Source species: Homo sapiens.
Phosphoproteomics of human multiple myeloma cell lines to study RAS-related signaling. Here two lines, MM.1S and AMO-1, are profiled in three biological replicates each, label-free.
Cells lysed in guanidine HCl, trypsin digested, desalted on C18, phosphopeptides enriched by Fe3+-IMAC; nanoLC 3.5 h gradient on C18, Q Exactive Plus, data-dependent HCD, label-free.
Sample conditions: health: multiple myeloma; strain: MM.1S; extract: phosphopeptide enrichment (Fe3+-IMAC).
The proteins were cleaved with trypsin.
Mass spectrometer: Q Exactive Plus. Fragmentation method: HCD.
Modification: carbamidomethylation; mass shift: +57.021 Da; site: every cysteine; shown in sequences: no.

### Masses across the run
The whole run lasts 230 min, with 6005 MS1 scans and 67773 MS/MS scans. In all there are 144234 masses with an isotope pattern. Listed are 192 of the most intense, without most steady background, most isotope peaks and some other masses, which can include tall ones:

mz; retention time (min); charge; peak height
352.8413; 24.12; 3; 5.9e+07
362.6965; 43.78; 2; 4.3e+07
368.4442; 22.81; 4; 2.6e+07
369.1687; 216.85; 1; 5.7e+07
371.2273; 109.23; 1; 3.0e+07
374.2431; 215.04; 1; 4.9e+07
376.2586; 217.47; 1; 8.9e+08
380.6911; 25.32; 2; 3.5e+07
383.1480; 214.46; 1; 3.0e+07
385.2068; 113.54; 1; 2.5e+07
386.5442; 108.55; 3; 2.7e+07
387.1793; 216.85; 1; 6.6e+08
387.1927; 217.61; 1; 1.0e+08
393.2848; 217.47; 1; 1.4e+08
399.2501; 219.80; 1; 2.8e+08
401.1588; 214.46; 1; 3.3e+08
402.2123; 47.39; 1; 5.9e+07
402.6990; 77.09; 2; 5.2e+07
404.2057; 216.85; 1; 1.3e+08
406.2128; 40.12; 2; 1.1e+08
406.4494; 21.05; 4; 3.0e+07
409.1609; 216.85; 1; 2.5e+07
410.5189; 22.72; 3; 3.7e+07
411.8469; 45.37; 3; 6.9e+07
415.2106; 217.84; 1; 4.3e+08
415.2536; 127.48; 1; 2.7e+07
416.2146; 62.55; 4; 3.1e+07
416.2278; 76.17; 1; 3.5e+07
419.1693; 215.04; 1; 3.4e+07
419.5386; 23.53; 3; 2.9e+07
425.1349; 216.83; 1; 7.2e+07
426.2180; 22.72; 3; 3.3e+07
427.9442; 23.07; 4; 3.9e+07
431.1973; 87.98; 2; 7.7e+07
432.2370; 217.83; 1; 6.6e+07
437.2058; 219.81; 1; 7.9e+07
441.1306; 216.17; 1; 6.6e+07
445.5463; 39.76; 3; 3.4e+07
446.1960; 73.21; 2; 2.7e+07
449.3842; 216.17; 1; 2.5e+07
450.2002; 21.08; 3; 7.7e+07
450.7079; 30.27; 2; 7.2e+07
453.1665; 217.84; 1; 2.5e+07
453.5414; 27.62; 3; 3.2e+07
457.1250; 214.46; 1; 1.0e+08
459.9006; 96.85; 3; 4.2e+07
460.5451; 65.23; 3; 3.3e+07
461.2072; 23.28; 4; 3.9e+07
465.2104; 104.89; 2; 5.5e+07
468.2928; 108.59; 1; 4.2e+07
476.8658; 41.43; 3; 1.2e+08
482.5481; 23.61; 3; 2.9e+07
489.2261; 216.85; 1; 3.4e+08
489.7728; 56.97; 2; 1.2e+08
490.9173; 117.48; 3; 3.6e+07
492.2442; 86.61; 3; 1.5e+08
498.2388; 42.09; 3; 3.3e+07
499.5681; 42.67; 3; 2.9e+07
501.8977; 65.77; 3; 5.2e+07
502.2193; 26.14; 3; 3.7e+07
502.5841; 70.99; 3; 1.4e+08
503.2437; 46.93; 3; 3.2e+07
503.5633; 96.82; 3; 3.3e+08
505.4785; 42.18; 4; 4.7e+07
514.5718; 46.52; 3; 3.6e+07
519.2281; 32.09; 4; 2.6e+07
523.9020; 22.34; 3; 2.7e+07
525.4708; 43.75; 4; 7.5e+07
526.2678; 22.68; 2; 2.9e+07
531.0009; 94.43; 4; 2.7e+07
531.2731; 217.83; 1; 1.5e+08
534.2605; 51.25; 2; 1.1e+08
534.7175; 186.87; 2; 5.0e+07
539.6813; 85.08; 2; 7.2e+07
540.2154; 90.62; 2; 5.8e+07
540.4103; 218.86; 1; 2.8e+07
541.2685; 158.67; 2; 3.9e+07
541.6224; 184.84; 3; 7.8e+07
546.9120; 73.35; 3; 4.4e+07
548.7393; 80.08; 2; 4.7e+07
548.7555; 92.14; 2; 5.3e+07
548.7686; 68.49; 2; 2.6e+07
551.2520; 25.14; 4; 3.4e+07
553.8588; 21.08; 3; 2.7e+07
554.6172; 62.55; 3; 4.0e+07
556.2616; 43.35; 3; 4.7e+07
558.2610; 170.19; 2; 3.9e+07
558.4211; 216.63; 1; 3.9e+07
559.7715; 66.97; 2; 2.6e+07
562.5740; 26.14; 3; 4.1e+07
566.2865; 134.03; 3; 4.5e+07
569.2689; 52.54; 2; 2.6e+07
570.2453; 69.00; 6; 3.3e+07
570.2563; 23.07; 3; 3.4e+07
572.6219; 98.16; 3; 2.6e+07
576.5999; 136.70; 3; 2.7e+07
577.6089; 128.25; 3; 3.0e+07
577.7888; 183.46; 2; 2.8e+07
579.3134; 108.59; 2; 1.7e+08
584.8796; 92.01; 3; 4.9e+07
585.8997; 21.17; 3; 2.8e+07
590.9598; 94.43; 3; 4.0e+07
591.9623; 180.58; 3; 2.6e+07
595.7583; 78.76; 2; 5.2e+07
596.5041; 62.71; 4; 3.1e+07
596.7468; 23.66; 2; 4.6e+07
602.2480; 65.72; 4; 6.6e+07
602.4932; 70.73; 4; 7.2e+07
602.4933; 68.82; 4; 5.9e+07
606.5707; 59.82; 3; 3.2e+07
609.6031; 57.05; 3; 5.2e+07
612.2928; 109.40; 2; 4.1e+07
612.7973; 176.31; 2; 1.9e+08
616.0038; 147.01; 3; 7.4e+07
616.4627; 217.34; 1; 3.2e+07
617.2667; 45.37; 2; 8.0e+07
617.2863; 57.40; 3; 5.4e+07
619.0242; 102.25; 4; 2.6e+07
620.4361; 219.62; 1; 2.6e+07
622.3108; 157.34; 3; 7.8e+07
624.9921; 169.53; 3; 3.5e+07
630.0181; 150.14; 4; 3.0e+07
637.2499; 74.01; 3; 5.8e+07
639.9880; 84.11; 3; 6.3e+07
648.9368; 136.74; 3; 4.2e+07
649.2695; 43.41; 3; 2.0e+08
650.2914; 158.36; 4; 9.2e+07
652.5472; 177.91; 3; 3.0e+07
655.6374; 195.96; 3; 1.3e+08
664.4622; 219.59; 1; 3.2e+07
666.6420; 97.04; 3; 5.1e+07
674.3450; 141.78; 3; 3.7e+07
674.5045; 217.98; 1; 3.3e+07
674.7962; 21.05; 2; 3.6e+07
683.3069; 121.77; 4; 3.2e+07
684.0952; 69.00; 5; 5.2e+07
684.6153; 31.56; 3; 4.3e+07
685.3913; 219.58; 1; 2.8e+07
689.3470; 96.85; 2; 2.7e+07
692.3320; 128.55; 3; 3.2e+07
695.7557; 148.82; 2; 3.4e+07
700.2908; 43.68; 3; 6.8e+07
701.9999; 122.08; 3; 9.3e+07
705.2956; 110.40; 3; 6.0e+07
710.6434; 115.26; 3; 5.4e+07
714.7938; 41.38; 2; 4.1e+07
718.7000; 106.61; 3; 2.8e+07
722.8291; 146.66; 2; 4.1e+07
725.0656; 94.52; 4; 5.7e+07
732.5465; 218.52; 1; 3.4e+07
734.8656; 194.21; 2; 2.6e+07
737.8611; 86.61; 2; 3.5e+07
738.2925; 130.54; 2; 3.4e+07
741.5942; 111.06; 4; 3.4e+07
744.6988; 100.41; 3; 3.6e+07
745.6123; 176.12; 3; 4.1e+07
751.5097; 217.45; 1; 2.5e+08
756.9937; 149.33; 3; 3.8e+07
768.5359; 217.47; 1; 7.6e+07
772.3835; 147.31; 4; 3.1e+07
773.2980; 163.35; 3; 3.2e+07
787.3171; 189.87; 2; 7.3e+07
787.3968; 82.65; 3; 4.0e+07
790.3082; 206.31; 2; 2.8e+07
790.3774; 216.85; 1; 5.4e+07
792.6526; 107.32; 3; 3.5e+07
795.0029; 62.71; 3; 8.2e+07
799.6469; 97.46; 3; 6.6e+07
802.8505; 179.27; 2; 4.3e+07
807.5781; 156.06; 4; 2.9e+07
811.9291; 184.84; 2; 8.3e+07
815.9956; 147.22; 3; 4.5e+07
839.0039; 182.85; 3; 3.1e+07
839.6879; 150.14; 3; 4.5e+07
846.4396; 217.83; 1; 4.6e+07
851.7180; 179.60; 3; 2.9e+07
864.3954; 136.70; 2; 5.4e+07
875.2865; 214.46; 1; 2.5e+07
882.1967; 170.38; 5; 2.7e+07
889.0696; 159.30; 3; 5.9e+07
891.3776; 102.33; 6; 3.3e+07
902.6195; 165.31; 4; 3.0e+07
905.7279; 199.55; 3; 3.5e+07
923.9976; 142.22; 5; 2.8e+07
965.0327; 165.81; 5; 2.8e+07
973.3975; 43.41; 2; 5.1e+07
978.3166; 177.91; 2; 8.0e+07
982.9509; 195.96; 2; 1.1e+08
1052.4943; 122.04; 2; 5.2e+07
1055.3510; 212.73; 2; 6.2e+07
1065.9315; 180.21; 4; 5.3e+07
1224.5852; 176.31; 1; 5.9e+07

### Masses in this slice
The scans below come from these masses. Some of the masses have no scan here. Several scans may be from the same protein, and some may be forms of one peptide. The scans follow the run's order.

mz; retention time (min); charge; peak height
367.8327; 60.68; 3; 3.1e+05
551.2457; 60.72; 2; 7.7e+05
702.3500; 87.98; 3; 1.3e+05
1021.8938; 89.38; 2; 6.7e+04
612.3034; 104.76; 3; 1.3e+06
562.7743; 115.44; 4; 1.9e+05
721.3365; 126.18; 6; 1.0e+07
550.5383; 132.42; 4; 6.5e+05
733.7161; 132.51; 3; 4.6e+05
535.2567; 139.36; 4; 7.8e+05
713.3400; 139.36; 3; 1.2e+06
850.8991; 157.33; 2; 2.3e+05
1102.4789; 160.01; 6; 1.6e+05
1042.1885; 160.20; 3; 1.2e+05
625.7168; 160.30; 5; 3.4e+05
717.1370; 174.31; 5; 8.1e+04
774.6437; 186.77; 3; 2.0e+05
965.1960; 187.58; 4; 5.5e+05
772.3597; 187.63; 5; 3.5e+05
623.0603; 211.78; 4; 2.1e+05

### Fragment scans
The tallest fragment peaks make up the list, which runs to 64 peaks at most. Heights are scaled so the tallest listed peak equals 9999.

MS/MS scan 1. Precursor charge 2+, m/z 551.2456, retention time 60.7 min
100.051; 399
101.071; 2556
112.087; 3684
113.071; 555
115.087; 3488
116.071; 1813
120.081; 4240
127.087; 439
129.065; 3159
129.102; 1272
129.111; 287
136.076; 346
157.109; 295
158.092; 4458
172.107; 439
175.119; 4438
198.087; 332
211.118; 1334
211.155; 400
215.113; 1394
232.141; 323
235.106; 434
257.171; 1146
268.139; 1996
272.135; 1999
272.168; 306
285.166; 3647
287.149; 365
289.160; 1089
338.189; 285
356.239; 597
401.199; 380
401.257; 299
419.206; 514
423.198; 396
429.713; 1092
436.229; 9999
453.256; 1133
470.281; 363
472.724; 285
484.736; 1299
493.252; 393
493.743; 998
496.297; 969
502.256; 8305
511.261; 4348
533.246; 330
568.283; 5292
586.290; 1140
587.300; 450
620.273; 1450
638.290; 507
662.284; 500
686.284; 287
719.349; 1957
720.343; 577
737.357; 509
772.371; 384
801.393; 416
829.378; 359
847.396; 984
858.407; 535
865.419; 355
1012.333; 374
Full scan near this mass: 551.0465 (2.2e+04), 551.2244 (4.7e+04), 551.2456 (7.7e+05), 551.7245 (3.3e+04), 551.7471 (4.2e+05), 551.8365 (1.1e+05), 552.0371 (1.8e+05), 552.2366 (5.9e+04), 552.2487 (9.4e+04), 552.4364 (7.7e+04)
Annotated peaks: a(2) 101.07; imm(R-NH3) 112.09; imm(F) 120.08; b(2) 129.07; y(1)-H2O 157.11; y(1)-NH3 158.09; y(1) 175.12; y(2)-NH3 215.11; y(2) 232.14; a(3) 257.17; b(3)-NH3 268.14; y(3)-NH3 272.14; b(3) 285.17; y(3) 289.16; y(4)-NH3 419.21; y(4) 436.23; b(5)-H3PO4 453.26; p-H3PO4++ 502.26; y(5)-H2O 533.25; b(6)-H3PO4 568.28; y(6)-H3PO4 620.27; y(7)-H3PO4 719.35; b(8)-H3PO4 772.37
Potential peptides:
* GARVS[Phospho]DFGGR, probability 0.99

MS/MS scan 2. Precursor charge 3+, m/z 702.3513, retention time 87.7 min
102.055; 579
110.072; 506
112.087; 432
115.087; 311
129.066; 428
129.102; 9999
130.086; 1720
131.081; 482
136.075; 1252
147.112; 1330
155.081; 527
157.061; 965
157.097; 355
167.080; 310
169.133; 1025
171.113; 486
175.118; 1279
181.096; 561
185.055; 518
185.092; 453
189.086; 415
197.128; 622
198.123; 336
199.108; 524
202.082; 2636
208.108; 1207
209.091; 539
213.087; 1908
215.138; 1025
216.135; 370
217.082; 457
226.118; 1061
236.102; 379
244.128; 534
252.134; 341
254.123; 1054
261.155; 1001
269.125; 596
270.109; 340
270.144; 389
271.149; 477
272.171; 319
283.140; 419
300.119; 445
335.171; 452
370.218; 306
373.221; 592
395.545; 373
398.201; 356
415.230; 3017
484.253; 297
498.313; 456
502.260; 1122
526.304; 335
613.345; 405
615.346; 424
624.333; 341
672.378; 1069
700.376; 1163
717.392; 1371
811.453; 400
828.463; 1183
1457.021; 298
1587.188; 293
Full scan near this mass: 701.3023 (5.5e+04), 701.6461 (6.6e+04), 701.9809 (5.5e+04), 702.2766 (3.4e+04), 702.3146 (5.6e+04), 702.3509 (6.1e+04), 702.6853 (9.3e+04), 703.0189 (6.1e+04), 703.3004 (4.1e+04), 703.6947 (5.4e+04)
Annotated peaks: imm(R-NH3) 112.09; y(1)-H2O 129.10; y(1)-NH3 130.09; y(2)++ 131.08; y(1) 147.11; y(2)-NH3 244.13; b(2)-NH3 254.12; y(2) 261.16; int(PGN) 269.13; b(2) 271.15; int(PDS) 300.12; b(3) 370.22; y(4)-NH3 398.20; y(4) 415.23; y(5)-H2O 484.25; a(5) 498.31; y(5) 502.26; b(5) 526.30; b(6) 613.35; y(6) 615.35; a(7) 672.38; b(7) 700.38; y(8) 811.45; b(8) 828.46
Potential peptides:
* NRVGVSSKPDSS[Phospho]PVLSPGNK, probability 0.75
* NRVGVSSKPDS[Phospho]SPVLSPGNK, probability 0.25
The peaks do not settle the modification site.

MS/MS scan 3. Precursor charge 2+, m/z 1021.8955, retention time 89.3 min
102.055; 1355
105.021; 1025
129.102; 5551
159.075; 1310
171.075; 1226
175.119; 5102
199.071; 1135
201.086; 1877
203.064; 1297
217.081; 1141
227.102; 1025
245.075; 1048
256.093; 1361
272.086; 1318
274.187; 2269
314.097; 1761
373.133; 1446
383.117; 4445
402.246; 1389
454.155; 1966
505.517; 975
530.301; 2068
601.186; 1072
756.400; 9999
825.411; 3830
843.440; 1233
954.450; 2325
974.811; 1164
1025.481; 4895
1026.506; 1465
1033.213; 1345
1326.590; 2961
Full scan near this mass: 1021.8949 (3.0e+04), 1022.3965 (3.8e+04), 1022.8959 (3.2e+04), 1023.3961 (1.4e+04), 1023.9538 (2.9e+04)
Annotated peaks: a(1) 102.06; int(SA) 159.08; y(1) 175.12; b(2)-H2O 199.07; int(AE) 201.09; int(SD) 203.06; b(2) 217.08; int(PE) 227.10; int(DE) 245.08; y(2) 274.19; b(3)-H2O 314.10; int(AEGD) 373.13; y(3) 402.25; y(4) 530.30; y(6) 756.40; y(12)-H3PO4 1326.59
Potential peptides:
* ESDSAEGDEAES[Phospho]PEQQVR, probability 0.99

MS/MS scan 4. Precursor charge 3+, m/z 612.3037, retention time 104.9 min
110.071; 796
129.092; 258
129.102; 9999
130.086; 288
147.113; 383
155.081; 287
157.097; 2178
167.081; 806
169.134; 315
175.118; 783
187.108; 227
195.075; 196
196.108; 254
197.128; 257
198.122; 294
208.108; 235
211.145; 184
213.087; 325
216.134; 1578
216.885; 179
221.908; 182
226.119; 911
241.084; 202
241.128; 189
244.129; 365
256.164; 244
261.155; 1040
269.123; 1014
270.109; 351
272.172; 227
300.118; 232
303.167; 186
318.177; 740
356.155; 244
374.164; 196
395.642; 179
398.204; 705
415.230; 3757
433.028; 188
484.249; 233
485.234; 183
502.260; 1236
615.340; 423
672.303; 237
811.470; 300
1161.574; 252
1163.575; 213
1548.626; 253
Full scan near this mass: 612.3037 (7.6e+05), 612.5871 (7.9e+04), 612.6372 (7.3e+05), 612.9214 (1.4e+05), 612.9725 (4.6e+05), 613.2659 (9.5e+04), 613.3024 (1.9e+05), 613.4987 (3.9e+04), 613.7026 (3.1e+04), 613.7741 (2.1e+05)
Annotated peaks: a(2) 129.10; y(1)-NH3 130.09; y(1) 147.11; int(PG) 155.08; b(2) 157.10; int(PV-CO) 169.13; int(VS) 187.11; int(PV) 197.13; int(SK-H2O) 198.12; int(PD) 213.09; int(SK) 216.13; y(2)-NH3 244.13; b(3) 256.16; y(2) 261.16; int(PGN) 269.12; int(PDS) 300.12; int(SSK) 303.17; y(3) 318.18; int(SPGN) 356.16; y(4)-NH3 398.20; y(4) 415.23; y(5)-H2O 484.25; y(5)-NH3 485.23; y(5) 502.26; y(6) 615.34; y(8) 811.47
Potential peptides:
* VGVSSKPDSS[Phospho]PVLSPGNK, probability 0.65
* VGVSSKPDS[Phospho]SPVLSPGNK, probability 0.20
* VGVSS[Phospho]KPDSSPVLSPGNK, probability 0.05
* VGVS[Phospho]SKPDSSPVLSPGNK, probability 0.05
The peaks do not settle the modification site.

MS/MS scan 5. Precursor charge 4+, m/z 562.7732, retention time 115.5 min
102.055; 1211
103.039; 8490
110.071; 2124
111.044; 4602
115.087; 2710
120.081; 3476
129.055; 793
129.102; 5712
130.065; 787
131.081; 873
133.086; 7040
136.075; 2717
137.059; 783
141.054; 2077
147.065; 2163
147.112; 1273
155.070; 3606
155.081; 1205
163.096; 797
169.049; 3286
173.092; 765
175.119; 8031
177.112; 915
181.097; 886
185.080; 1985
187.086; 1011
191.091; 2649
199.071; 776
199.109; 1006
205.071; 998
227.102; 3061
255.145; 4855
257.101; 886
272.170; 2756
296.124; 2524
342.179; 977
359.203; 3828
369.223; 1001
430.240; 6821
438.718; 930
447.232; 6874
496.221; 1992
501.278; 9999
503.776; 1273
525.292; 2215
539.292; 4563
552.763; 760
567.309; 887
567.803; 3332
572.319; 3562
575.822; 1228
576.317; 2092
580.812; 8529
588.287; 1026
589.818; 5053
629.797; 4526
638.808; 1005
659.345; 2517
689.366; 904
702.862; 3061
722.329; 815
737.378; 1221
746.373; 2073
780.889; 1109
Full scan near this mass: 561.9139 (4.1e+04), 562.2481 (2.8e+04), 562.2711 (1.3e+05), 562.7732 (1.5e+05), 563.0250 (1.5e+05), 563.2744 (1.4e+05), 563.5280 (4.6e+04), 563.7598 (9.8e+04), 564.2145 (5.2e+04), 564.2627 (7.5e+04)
Annotated peaks: imm(E) 102.06; int(PG) 155.08; int(AT) 173.09; y(1) 175.12; int(TP-H2O) 181.10; int(TP) 199.11; int(PE) 227.10; y(2)-NH3 255.15; y(2) 272.17; y(3)-NH3 342.18; y(3) 359.20; y(4) 430.24; b(8)-H3PO4++ 447.23; b(8)++ 496.22; y(5) 501.28; b(9)-H3PO4++ 503.78; b(10)-H3PO4++ 539.29; b(9)++ 552.76; y(6) 572.32; b(10)++ 588.29; b(11)-H3PO4++ 589.82; b(11)-H2O++ 629.80; b(11)++ 638.81; y(7) 659.35; b(13)-H3PO4++ 702.86; b(5) 722.33; y(8) 746.37
Potential peptides:
* RELS[Phospho]RPGDLATPESSAAASPR, probability 0.99

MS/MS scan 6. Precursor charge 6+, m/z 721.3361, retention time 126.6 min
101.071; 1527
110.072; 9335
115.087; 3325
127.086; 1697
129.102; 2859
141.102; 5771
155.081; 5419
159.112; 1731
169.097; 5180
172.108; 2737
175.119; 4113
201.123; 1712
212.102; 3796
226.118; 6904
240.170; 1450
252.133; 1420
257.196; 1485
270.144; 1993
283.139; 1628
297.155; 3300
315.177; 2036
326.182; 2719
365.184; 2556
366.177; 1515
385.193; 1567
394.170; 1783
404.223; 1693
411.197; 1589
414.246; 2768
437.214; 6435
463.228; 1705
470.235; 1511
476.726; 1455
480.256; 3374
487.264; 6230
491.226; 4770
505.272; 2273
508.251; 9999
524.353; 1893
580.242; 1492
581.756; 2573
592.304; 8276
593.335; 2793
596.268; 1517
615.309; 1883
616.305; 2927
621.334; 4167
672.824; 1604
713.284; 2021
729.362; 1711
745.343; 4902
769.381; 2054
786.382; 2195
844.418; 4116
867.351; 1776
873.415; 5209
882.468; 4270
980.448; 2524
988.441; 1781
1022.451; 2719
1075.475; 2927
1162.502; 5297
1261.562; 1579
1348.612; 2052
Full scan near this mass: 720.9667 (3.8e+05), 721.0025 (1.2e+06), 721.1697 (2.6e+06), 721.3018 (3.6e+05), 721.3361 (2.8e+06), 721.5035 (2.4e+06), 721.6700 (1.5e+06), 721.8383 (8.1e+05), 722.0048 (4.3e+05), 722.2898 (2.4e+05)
Annotated peaks: imm(Q) 101.07; imm(H) 110.07; int(PG-CO) 127.09; b(2)++ 129.10; int(PA-CO) 141.10; int(PG) 155.08; int(PA) 169.10; y(1) 175.12; int(LS) 201.12; int(PGG) 212.10; int(PQ) 226.12; b(2)-NH3 240.17; int(PAT-H2O) 252.13; b(2) 257.20; int(PAT) 270.14; int(GPQ) 283.14; int(PQA) 297.16; y(3)-H2O 315.18; y(7)++ 365.18; b(8)-H3PO4++ 385.19; y(4) 404.22; y(9)++ 437.21; y(5)-H2O 487.26; y(5) 505.27; int(PGGPQA) 508.25; b(5)-H2O 580.24; y(12)++ 581.76; y(6) 592.30; b(12)++ 596.27; b(6)-H3PO4 615.31; b(6) 713.28; y(7) 729.36; b(8)-H3PO4 769.38; y(8) 786.38; b(8) 867.35; y(9) 873.42; b(9)-H3PO4 882.47; b(9) 980.45; y(10) 988.44; y(11) 1075.48; y(12) 1162.50; y(13) 1261.56; y(14) 1348.61
Potential peptides:
* KKS[Phospho]SSDPGIPGGPQAIPATNSPDHSDHTLSVSSDSGHSTASAR via the M+2 peak, probability 0.90

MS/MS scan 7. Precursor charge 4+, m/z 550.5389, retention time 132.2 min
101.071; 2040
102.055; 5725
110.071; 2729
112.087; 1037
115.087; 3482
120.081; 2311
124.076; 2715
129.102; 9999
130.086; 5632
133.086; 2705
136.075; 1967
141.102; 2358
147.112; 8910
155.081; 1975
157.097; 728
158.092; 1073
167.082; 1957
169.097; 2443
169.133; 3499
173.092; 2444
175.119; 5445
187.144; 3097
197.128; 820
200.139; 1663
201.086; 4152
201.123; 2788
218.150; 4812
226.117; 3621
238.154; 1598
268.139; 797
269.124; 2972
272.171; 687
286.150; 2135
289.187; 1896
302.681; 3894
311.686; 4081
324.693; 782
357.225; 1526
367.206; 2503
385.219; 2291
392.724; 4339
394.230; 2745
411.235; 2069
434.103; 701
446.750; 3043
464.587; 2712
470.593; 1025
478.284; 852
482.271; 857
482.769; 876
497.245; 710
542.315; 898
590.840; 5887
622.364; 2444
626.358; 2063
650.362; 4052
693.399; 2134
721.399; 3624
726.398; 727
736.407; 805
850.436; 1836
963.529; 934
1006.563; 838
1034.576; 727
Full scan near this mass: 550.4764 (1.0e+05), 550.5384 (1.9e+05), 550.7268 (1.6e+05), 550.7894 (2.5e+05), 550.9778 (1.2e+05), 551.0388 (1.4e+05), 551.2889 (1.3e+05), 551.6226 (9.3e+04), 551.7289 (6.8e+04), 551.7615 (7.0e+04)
Annotated peaks: imm(Q) 101.07; a(1) 102.06; imm(R-NH3) 112.09; y(1)-H2O 129.10; y(1)-NH3 130.09; y(1) 147.11; y(2)-H2O 200.14; y(2)-NH3 201.12; y(2) 218.15; int(PAG) 226.12; b(2)-H2O 268.14; b(2)-NH3 269.12; b(2) 286.15; y(3) 289.19; a(3) 357.23; b(3)-H2O 367.21; b(3) 385.22; y(12)+++ 394.23; y(10)++ 478.28; b(4) 482.27; y(11)++ 542.32; y(12)++ 590.84; y(13)++ 626.36; b(6)-H3PO4 650.36; b(7)-H3PO4 721.40; y(15)++ 726.40; b(8)-H3PO4 850.44
Potential peptides:
* ERVPS[Phospho]VAEAPQLRPAGTAAAK, probability 0.99

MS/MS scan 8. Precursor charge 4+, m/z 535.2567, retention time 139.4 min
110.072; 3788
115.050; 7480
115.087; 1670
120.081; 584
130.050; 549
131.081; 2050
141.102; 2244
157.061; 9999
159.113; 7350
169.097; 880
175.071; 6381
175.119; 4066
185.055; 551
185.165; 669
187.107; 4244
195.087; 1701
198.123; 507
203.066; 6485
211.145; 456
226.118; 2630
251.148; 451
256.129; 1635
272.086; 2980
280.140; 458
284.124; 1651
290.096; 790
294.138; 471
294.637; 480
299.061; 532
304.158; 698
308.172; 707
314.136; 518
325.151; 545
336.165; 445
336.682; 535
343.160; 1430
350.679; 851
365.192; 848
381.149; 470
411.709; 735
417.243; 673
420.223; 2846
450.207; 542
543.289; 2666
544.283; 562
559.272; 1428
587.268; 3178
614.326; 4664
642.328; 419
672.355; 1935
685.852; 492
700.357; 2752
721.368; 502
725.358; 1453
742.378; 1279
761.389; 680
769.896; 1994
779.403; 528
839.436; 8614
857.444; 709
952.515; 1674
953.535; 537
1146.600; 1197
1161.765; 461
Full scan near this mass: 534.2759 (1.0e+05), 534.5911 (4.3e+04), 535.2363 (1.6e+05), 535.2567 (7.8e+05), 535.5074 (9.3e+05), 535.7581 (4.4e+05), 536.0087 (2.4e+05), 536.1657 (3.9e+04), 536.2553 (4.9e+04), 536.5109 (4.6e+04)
Annotated peaks: imm(H) 110.07; int(PA-CO) 141.10; int(SV-CO) 159.11; int(PA) 169.10; a(2) 175.07; y(1) 175.12; b(2)-H2O 185.06; int(SV) 187.11; int(HG) 195.09; int(PQ-CO) 198.12; b(2) 203.07; int(LP) 211.15; int(PQ) 226.12; int(HL) 251.15; int(PAS) 256.13; b(3)-H2O 272.09; b(3) 290.10; y(2) 304.16; int(GHL) 308.17; y(3) 417.24; y(8)-H3PO4++ 420.22; int(PASHG) 450.21; y(5)-H3PO4 543.29; int(PASHGH) 587.27; y(6)-H3PO4 614.33; y(12)-H3PO4++ 642.33; y(13)-H3PO4++ 685.85; y(14)-H3PO4++ 721.37; y(7)-H3PO4 742.38; y(15)-H3PO4++ 769.90; y(8)-H3PO4 839.44; y(9)-H3PO4 952.52; y(11)-H3PO4 1146.60
Potential peptides:
* SDSVLPASHGHLPQAGS[Phospho]LER, probability 0.99

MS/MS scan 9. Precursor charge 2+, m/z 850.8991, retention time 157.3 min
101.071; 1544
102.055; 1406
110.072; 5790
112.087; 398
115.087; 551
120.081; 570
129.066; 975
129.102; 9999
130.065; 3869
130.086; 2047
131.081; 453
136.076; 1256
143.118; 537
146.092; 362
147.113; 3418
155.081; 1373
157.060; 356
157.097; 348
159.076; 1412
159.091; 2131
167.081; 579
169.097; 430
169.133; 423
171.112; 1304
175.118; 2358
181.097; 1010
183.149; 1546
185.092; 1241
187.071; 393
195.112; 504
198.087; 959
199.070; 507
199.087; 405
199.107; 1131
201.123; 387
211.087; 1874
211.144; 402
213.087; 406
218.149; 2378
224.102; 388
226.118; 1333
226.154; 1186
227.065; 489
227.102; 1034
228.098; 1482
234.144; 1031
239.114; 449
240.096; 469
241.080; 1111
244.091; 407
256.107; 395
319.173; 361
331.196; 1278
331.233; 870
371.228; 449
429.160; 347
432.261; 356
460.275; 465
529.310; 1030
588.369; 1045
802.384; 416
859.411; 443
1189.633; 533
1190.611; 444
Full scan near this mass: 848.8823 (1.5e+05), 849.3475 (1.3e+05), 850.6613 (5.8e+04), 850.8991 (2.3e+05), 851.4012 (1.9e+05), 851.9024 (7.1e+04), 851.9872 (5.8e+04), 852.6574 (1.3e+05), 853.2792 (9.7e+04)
Annotated peaks: imm(Q) 101.07; imm(E) 102.06; y(1)-H2O 129.10; y(1)-NH3 130.09; a(2) 131.08; y(1) 147.11; b(2) 159.08; imm(W) 159.09; y(2)-NH3 201.12; y(2) 218.15; b(3)-H3PO4 228.10; y(3) 331.23; int(LKE) 371.23; y(4) 460.28; y(5) 588.37; y(11) 1189.63
Potential peptides:
* SAS[Phospho]WGSTDQLKEIAK, probability 0.75
* S[Phospho]ASWGSTDQLKEIAK, probability 0.15
The peaks do not settle the modification site.

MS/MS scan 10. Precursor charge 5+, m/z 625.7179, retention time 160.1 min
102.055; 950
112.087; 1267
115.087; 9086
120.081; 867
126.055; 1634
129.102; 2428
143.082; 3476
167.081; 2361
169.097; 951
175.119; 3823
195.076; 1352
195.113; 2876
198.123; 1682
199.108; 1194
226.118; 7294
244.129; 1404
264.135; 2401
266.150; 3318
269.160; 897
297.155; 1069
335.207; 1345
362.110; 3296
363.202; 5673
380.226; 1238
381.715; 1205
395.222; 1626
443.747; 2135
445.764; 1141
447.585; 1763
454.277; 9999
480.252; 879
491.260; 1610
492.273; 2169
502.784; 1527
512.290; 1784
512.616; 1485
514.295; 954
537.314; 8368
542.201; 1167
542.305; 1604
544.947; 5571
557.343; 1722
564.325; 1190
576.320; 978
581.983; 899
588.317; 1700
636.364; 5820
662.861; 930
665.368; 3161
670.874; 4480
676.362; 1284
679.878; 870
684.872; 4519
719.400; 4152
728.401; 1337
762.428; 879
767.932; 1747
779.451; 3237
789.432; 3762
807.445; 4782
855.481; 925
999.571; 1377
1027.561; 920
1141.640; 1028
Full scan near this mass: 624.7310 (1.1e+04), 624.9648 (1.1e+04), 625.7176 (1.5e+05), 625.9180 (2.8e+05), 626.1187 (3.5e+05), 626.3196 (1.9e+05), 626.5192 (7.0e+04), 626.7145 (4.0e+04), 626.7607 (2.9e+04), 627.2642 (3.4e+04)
Annotated peaks: imm(R-NH3) 112.09; a(2) 115.09; b(2) 143.08; int(PA) 169.10; y(1) 175.12; int(PP) 195.11; int(PT) 199.11; b(3)-H2O 226.12; b(3) 244.13; int(PPA) 266.15; b(4)-H2O 297.16; int(PPS[Phospho]) 362.11; int(PPAP) 363.20; b(9)-H2O++ 395.22; b(10)-H2O++ 443.75; y(8)-NH3++ 445.76; y(8)++ 454.28; int(PPAPQ) 491.26; b(11)-H2O++ 492.27; y(10)-H3PO4++ 537.31; b(6) 542.31; y(5) 557.34; b(13)-H2O++ 576.32; int(PPPAPQ) 588.32; y(12)-H3PO4++ 636.36; a(9) 779.45; b(9)-H2O 789.43; b(9) 807.45
Potential peptides:
* AATAARPPAPPPAPQPPS[Phospho]PTPS[Phospho]PPRPTLAR, probability 0.50
* AAT[Phospho]AARPPAPPPAPQPPSPTPS[Phospho]PPRPTLAR, probability 0.35
The peaks do not settle the modification site.

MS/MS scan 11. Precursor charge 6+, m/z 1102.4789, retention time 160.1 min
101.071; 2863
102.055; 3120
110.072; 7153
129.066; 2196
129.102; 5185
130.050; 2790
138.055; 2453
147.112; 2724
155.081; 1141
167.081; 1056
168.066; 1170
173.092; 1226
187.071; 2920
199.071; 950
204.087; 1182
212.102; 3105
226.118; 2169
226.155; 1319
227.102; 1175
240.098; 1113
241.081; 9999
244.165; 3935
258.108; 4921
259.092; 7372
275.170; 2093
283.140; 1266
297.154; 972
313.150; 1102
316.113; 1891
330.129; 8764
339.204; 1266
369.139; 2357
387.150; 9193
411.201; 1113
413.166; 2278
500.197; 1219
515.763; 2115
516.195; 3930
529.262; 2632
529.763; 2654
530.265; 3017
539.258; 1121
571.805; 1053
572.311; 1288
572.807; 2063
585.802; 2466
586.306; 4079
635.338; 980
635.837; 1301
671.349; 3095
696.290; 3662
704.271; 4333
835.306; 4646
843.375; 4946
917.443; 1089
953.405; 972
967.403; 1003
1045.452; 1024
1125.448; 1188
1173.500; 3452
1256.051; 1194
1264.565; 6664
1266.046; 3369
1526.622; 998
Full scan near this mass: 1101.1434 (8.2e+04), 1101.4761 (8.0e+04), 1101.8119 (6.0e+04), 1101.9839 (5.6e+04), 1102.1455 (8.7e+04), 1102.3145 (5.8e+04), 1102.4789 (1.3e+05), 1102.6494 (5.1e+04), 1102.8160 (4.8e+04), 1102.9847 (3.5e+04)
Annotated peaks: nothing assigned
Potential peptides: unassigned

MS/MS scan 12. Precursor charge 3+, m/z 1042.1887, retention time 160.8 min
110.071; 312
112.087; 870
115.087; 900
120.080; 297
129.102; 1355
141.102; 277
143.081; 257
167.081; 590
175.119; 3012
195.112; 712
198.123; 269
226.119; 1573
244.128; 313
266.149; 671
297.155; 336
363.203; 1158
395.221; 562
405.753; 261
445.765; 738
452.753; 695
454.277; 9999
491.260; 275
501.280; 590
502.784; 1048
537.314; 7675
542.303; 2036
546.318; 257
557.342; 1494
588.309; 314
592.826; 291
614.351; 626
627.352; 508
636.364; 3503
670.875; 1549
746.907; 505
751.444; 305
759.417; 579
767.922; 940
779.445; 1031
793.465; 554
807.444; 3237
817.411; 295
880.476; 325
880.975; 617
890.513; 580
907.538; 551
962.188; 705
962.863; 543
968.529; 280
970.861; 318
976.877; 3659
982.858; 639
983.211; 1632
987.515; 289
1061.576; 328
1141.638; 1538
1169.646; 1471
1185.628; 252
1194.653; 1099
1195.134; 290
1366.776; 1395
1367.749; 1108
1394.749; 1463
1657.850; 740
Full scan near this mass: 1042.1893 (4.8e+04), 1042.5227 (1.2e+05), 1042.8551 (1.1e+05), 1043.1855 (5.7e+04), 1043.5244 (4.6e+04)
Annotated peaks: imm(R-NH3) 112.09; a(2) 115.09; b(2) 143.08; y(1) 175.12; int(PP) 195.11; b(3)-H2O 226.12; b(3) 244.13; int(PPA) 266.15; b(4)-H2O 297.16; int(PPAP) 363.20; b(9)-H2O++ 395.22; y(7)++ 405.75; y(8)-NH3++ 445.77; b(10)++ 452.75; y(8)++ 454.28; int(PPAPQ) 491.26; b(11)++ 501.28; y(10)-H3PO4++ 537.31; b(6) 542.30; y(5) 557.34; int(PPPAPQ) 588.31; y(12)-H3PO4++ 636.36; y(7)-NH3 793.47; b(9) 807.44; y(8)-NH3 890.51; y(8) 907.54; a(13) 1141.64; b(13) 1169.65; b(15) 1394.75
Potential peptides:
* AATAARPPAPPPAPQPPS[Phospho]PTPS[Phospho]PPRPTLAR, probability 0.65
* AATAARPPAPPPAPQPPS[Phospho]PT[Phospho]PSPPRPTLAR, probability 0.20
The peaks do not settle the modification site.

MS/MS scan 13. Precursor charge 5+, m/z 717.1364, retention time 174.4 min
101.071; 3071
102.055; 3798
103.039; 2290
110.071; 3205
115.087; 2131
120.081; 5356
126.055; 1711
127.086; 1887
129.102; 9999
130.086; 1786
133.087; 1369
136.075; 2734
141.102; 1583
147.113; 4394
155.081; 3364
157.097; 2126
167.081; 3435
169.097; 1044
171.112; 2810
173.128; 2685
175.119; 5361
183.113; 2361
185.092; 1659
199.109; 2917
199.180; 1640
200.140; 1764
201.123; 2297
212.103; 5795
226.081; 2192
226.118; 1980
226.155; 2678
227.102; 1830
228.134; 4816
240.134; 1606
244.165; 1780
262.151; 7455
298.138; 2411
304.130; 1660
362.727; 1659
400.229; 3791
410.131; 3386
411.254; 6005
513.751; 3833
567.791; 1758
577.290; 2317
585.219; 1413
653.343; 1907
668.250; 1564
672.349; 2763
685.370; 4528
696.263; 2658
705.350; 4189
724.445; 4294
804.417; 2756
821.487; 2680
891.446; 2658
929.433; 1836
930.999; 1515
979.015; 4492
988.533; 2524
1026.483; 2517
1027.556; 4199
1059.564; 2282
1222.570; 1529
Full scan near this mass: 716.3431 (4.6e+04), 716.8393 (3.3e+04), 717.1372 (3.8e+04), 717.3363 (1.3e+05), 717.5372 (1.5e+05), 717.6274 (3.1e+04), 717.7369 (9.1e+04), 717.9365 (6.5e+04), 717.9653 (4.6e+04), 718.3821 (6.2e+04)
Annotated peaks: imm(Q) 101.07; imm(E) 102.06; y(1) 175.12; int(GPG) 212.10; b(2) 226.08; int(EAP) 298.14; y(6)++ 362.73; y(3) 400.23; b(4)-H3PO4 410.13; y(7)++ 411.25; y(18)+++ 685.37; y(6) 724.45; y(7) 821.49; y(17)++ 979.02; y(18)++ 1027.56
Potential peptides:
* [Gln->pyro-Glu]-QNS[Phospho]DPTSEGPGPSPNPPAWVRPDNEAPPKVPQR, probability 0.45
* [Gln->pyro-Glu]-QNSDPTSEGPGPS[Phospho]PNPPAWVRPDNEAPPKVPQR, probability 0.25
* [Gln->pyro-Glu]-QNSDPTS[Phospho]EGPGPSPNPPAWVRPDNEAPPKVPQR, probability 0.15
* [Gln->pyro-Glu]-QNSDPT[Phospho]SEGPGPSPNPPAWVRPDNEAPPKVPQR, probability 0.05
The peaks do not settle the modification site.

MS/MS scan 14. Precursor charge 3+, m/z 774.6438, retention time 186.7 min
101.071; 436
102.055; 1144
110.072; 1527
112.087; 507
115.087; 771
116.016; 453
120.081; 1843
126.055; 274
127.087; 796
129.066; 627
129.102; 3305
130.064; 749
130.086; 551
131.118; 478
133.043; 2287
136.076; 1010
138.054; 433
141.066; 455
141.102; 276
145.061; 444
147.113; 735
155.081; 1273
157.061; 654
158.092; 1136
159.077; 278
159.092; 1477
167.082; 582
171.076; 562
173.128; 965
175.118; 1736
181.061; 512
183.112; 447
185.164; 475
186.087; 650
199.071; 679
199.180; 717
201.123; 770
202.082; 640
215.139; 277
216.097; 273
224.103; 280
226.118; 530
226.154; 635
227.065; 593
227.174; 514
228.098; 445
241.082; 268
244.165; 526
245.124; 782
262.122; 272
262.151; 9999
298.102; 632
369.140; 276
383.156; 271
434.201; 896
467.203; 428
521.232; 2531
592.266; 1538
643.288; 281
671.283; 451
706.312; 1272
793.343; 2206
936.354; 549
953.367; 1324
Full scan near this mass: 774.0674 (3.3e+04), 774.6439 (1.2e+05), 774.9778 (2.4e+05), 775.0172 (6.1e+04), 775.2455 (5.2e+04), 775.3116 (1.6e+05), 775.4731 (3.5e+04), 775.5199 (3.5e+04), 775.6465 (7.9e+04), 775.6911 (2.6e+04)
Annotated peaks: imm(E) 102.06; imm(R-NH3) 112.09; a(2) 127.09; imm(C(cam)) 133.04; int(AS-H2O) 141.07; int(GS) 145.06; b(2) 155.08; y(1)-NH3 158.09; int(AS) 159.08; imm(W) 159.09; y(1) 175.12; int(NA) 186.09; int(SN) 202.08; int(ASG) 216.10; y(2)-NH3 245.12; y(2) 262.15; y(4) 434.20; b(5)-H2O 467.20; y(5) 521.23; y(6) 592.27; b(6) 671.28; y(7) 706.31; y(8) 793.34; y(9)-NH3 936.35; y(9) 953.37
Potential peptides:
* GPGSWWTSTES[Phospho]LCSNASGDSR, probability 0.40
* GPGSWWTS[Phospho]TESLCSNASGDSR, probability 0.25
* GPGSWWTST[Phospho]ESLCSNASGDSR, probability 0.15
* GPGSWWT[Phospho]STESLCSNASGDSR, probability 0.10
The peaks do not settle the modification site.

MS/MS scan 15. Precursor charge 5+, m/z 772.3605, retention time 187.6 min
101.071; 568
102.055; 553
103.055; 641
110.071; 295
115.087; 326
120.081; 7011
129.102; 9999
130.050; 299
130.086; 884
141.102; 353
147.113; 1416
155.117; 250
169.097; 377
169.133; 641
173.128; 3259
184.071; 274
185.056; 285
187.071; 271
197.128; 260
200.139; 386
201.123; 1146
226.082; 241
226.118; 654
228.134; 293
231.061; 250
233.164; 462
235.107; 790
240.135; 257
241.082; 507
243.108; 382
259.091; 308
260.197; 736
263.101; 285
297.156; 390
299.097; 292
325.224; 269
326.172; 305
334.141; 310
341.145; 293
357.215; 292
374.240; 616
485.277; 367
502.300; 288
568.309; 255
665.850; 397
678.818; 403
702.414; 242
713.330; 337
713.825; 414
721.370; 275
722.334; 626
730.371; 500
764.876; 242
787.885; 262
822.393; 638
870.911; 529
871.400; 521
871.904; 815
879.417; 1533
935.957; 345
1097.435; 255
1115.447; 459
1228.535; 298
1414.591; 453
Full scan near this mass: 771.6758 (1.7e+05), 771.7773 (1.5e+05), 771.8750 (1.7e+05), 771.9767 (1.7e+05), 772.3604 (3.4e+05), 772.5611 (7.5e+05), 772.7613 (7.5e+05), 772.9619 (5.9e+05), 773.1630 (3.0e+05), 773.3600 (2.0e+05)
Annotated peaks: imm(Q) 101.07; imm(E) 102.06; imm(F) 120.08; y(1)-H2O 129.10; y(1)-NH3 130.09; y(1) 147.11; int(PV-CO) 169.13; a(2) 173.13; int(AD) 187.07; int(PV) 197.13; int(LN-CO) 200.14; b(2) 201.12; int(LN) 228.13; int(DD) 231.06; int(DF-CO) 235.11; int(EE-H2O) 241.08; int(QN) 243.11; int(EE) 259.09; y(2) 260.20; int(DF) 263.10; int(VKP) 325.22; int(PVE) 326.17; int(ADF) 334.14; y(3)-NH3 357.22; y(3) 374.24; y(4)-NH3 485.28; y(4) 502.30; int(PVENK) 568.31; y(11)++ 665.85; b(12)++ 678.82; y(6) 702.41; b(13)-H2O++ 713.33; b(13)-NH3++ 713.83; y(12)-H2O++ 721.37; b(13)++ 722.33; y(12)++ 730.37; y(13)++ 787.89; y(14)-H3PO4++ 822.39; b(16)++ 871.90; y(15)-H3PO4++ 879.42; y(16)-H3PO4++ 935.96
Potential peptides:
* TVKPVENKDDDDSIADFLNS[Phospho]DEEEDRVSLQNLK, probability 0.90

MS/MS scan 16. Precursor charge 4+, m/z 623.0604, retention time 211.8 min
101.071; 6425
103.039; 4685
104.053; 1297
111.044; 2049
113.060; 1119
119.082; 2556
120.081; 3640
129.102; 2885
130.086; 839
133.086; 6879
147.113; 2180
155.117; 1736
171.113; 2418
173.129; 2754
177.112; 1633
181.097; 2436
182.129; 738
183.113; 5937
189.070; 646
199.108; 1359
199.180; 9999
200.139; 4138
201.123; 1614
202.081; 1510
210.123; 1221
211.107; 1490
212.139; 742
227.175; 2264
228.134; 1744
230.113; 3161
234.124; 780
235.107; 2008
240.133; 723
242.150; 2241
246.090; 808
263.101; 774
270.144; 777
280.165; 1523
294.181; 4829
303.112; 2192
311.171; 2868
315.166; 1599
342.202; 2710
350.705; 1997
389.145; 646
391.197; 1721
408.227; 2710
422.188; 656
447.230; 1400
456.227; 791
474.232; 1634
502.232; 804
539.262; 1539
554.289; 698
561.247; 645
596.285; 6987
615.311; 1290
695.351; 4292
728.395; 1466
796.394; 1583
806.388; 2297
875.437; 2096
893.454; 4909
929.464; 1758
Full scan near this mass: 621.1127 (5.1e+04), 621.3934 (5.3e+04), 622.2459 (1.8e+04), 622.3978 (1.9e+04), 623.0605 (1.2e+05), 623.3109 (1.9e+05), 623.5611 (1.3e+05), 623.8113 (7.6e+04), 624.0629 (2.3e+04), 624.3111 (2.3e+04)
Annotated peaks: imm(Q) 101.07; imm(M) 104.05; imm(F) 120.08; y(1)-H2O 129.10; y(1)-NH3 130.09; y(1) 147.11; int(PT-CO) 171.11; int(LS-CO) 173.13; int(PT-H2O) 181.10; int(LS-H2O) 183.11; int(GM) 189.07; int(PT) 199.11; a(2) 199.18; int(NL-CO) 200.14; int(LS) 201.12; int(SN) 202.08; b(2) 227.18; int(NL) 228.13; int(TQ) 230.11; int(DF-CO) 235.11; int(LQ) 242.15; int(MN) 246.09; int(DF) 263.10; y(2) 294.18; int(GMN) 303.11; int(LSN) 315.17; b(3) 342.20; y(3)-NH3 391.20; y(3) 408.23; y(8)++ 447.23; y(4) 539.26; y(5) 596.29; b(6)-H3PO4 615.31; y(6) 695.35; b(7)-H3PO4 728.40; y(7) 796.39; y(8)-H2O 875.44; y(8) 893.45; b(9)-H3PO4 929.46
Potential peptides:
* LLDFGS[Phospho]LSNLQVTQPTVGMNFK, probability 0.55
* LLDFGSLSNLQVT[Phospho]QPTVGMNFK, probability 0.25
* LLDFGSLS[Phospho]NLQVTQPTVGMNFK, probability 0.15
The peaks do not settle the modification site.

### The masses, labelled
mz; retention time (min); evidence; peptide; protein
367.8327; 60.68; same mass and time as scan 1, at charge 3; GARVS[Phospho]DFGGR; RPA1
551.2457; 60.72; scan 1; GARVS[Phospho]DFGGR; RPA1
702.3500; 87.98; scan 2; NRVGVSSKPDSS[Phospho]PVLSPGNK (site uncertain); MINK1
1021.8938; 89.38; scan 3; ESDSAEGDEAES[Phospho]PEQQVR; DENND1A
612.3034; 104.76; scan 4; VGVSSKPDSS[Phospho]PVLSPGNK (site uncertain); MINK1
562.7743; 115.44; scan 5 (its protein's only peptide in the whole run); RELS[Phospho]RPGDLATPESSAAASPR; SPATA2L (rests on one peptide)
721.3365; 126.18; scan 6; KKS[Phospho]SSDPGIPGGPQAIPATNSPDHSDHTLSVSSDSGHSTASAR via the M+2 peak; -
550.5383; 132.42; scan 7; ERVPS[Phospho]VAEAPQLRPAGTAAAK; KANK2
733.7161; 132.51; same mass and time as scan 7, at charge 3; ERVPS[Phospho]VAEAPQLRPAGTAAAK; KANK2
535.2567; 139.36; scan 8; SDSVLPASHGHLPQAGS[Phospho]LER; MINK1
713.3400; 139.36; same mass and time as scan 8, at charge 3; SDSVLPASHGHLPQAGS[Phospho]LER; MINK1
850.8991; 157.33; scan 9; SAS[Phospho]WGSTDQLKEIAK (site uncertain); FAM117B
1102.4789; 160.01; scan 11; no label; -
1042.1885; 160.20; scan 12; AATAARPPAPPPAPQPPS[Phospho]PTPS[Phospho]PPRPTLAR (site uncertain); AKT1S1
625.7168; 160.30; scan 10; AATAARPPAPPPAPQPPS[Phospho]PTPS[Phospho]PPRPTLAR (site uncertain); AKT1S1
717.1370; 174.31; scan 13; [Gln->pyro-Glu]-QNS[Phospho]DPTSEGPGPSPNPPAWVRPDNEAPPKVPQR (site uncertain); MINK1
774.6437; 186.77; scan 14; GPGSWWTSTES[Phospho]LCSNASGDSR (site uncertain); KANK2
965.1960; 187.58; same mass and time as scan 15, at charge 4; TVKPVENKDDDDSIADFLNS[Phospho]DEEEDRVSLQNLK; ZNHIT3
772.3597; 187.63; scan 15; TVKPVENKDDDDSIADFLNS[Phospho]DEEEDRVSLQNLK; ZNHIT3
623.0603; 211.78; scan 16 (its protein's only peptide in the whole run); LLDFGS[Phospho]LSNLQVTQPTVGMNFK (site uncertain); RPS17 (rests on one peptide)

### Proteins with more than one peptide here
- Scans 2, 4, 8 and 13: 4 peptides of Misshapen-like kinase 1 (MINK1, Q8N4C8). These scans cover residues 639-671 and 747-786 of its 1332 residues.
- Scans 7 and 14: 2 peptides of KN motif and ankyrin repeat domain-containing protein 2 (KANK2, Q63ZY3). These scans cover residues 76-96 and 536-556 of its 851 residues.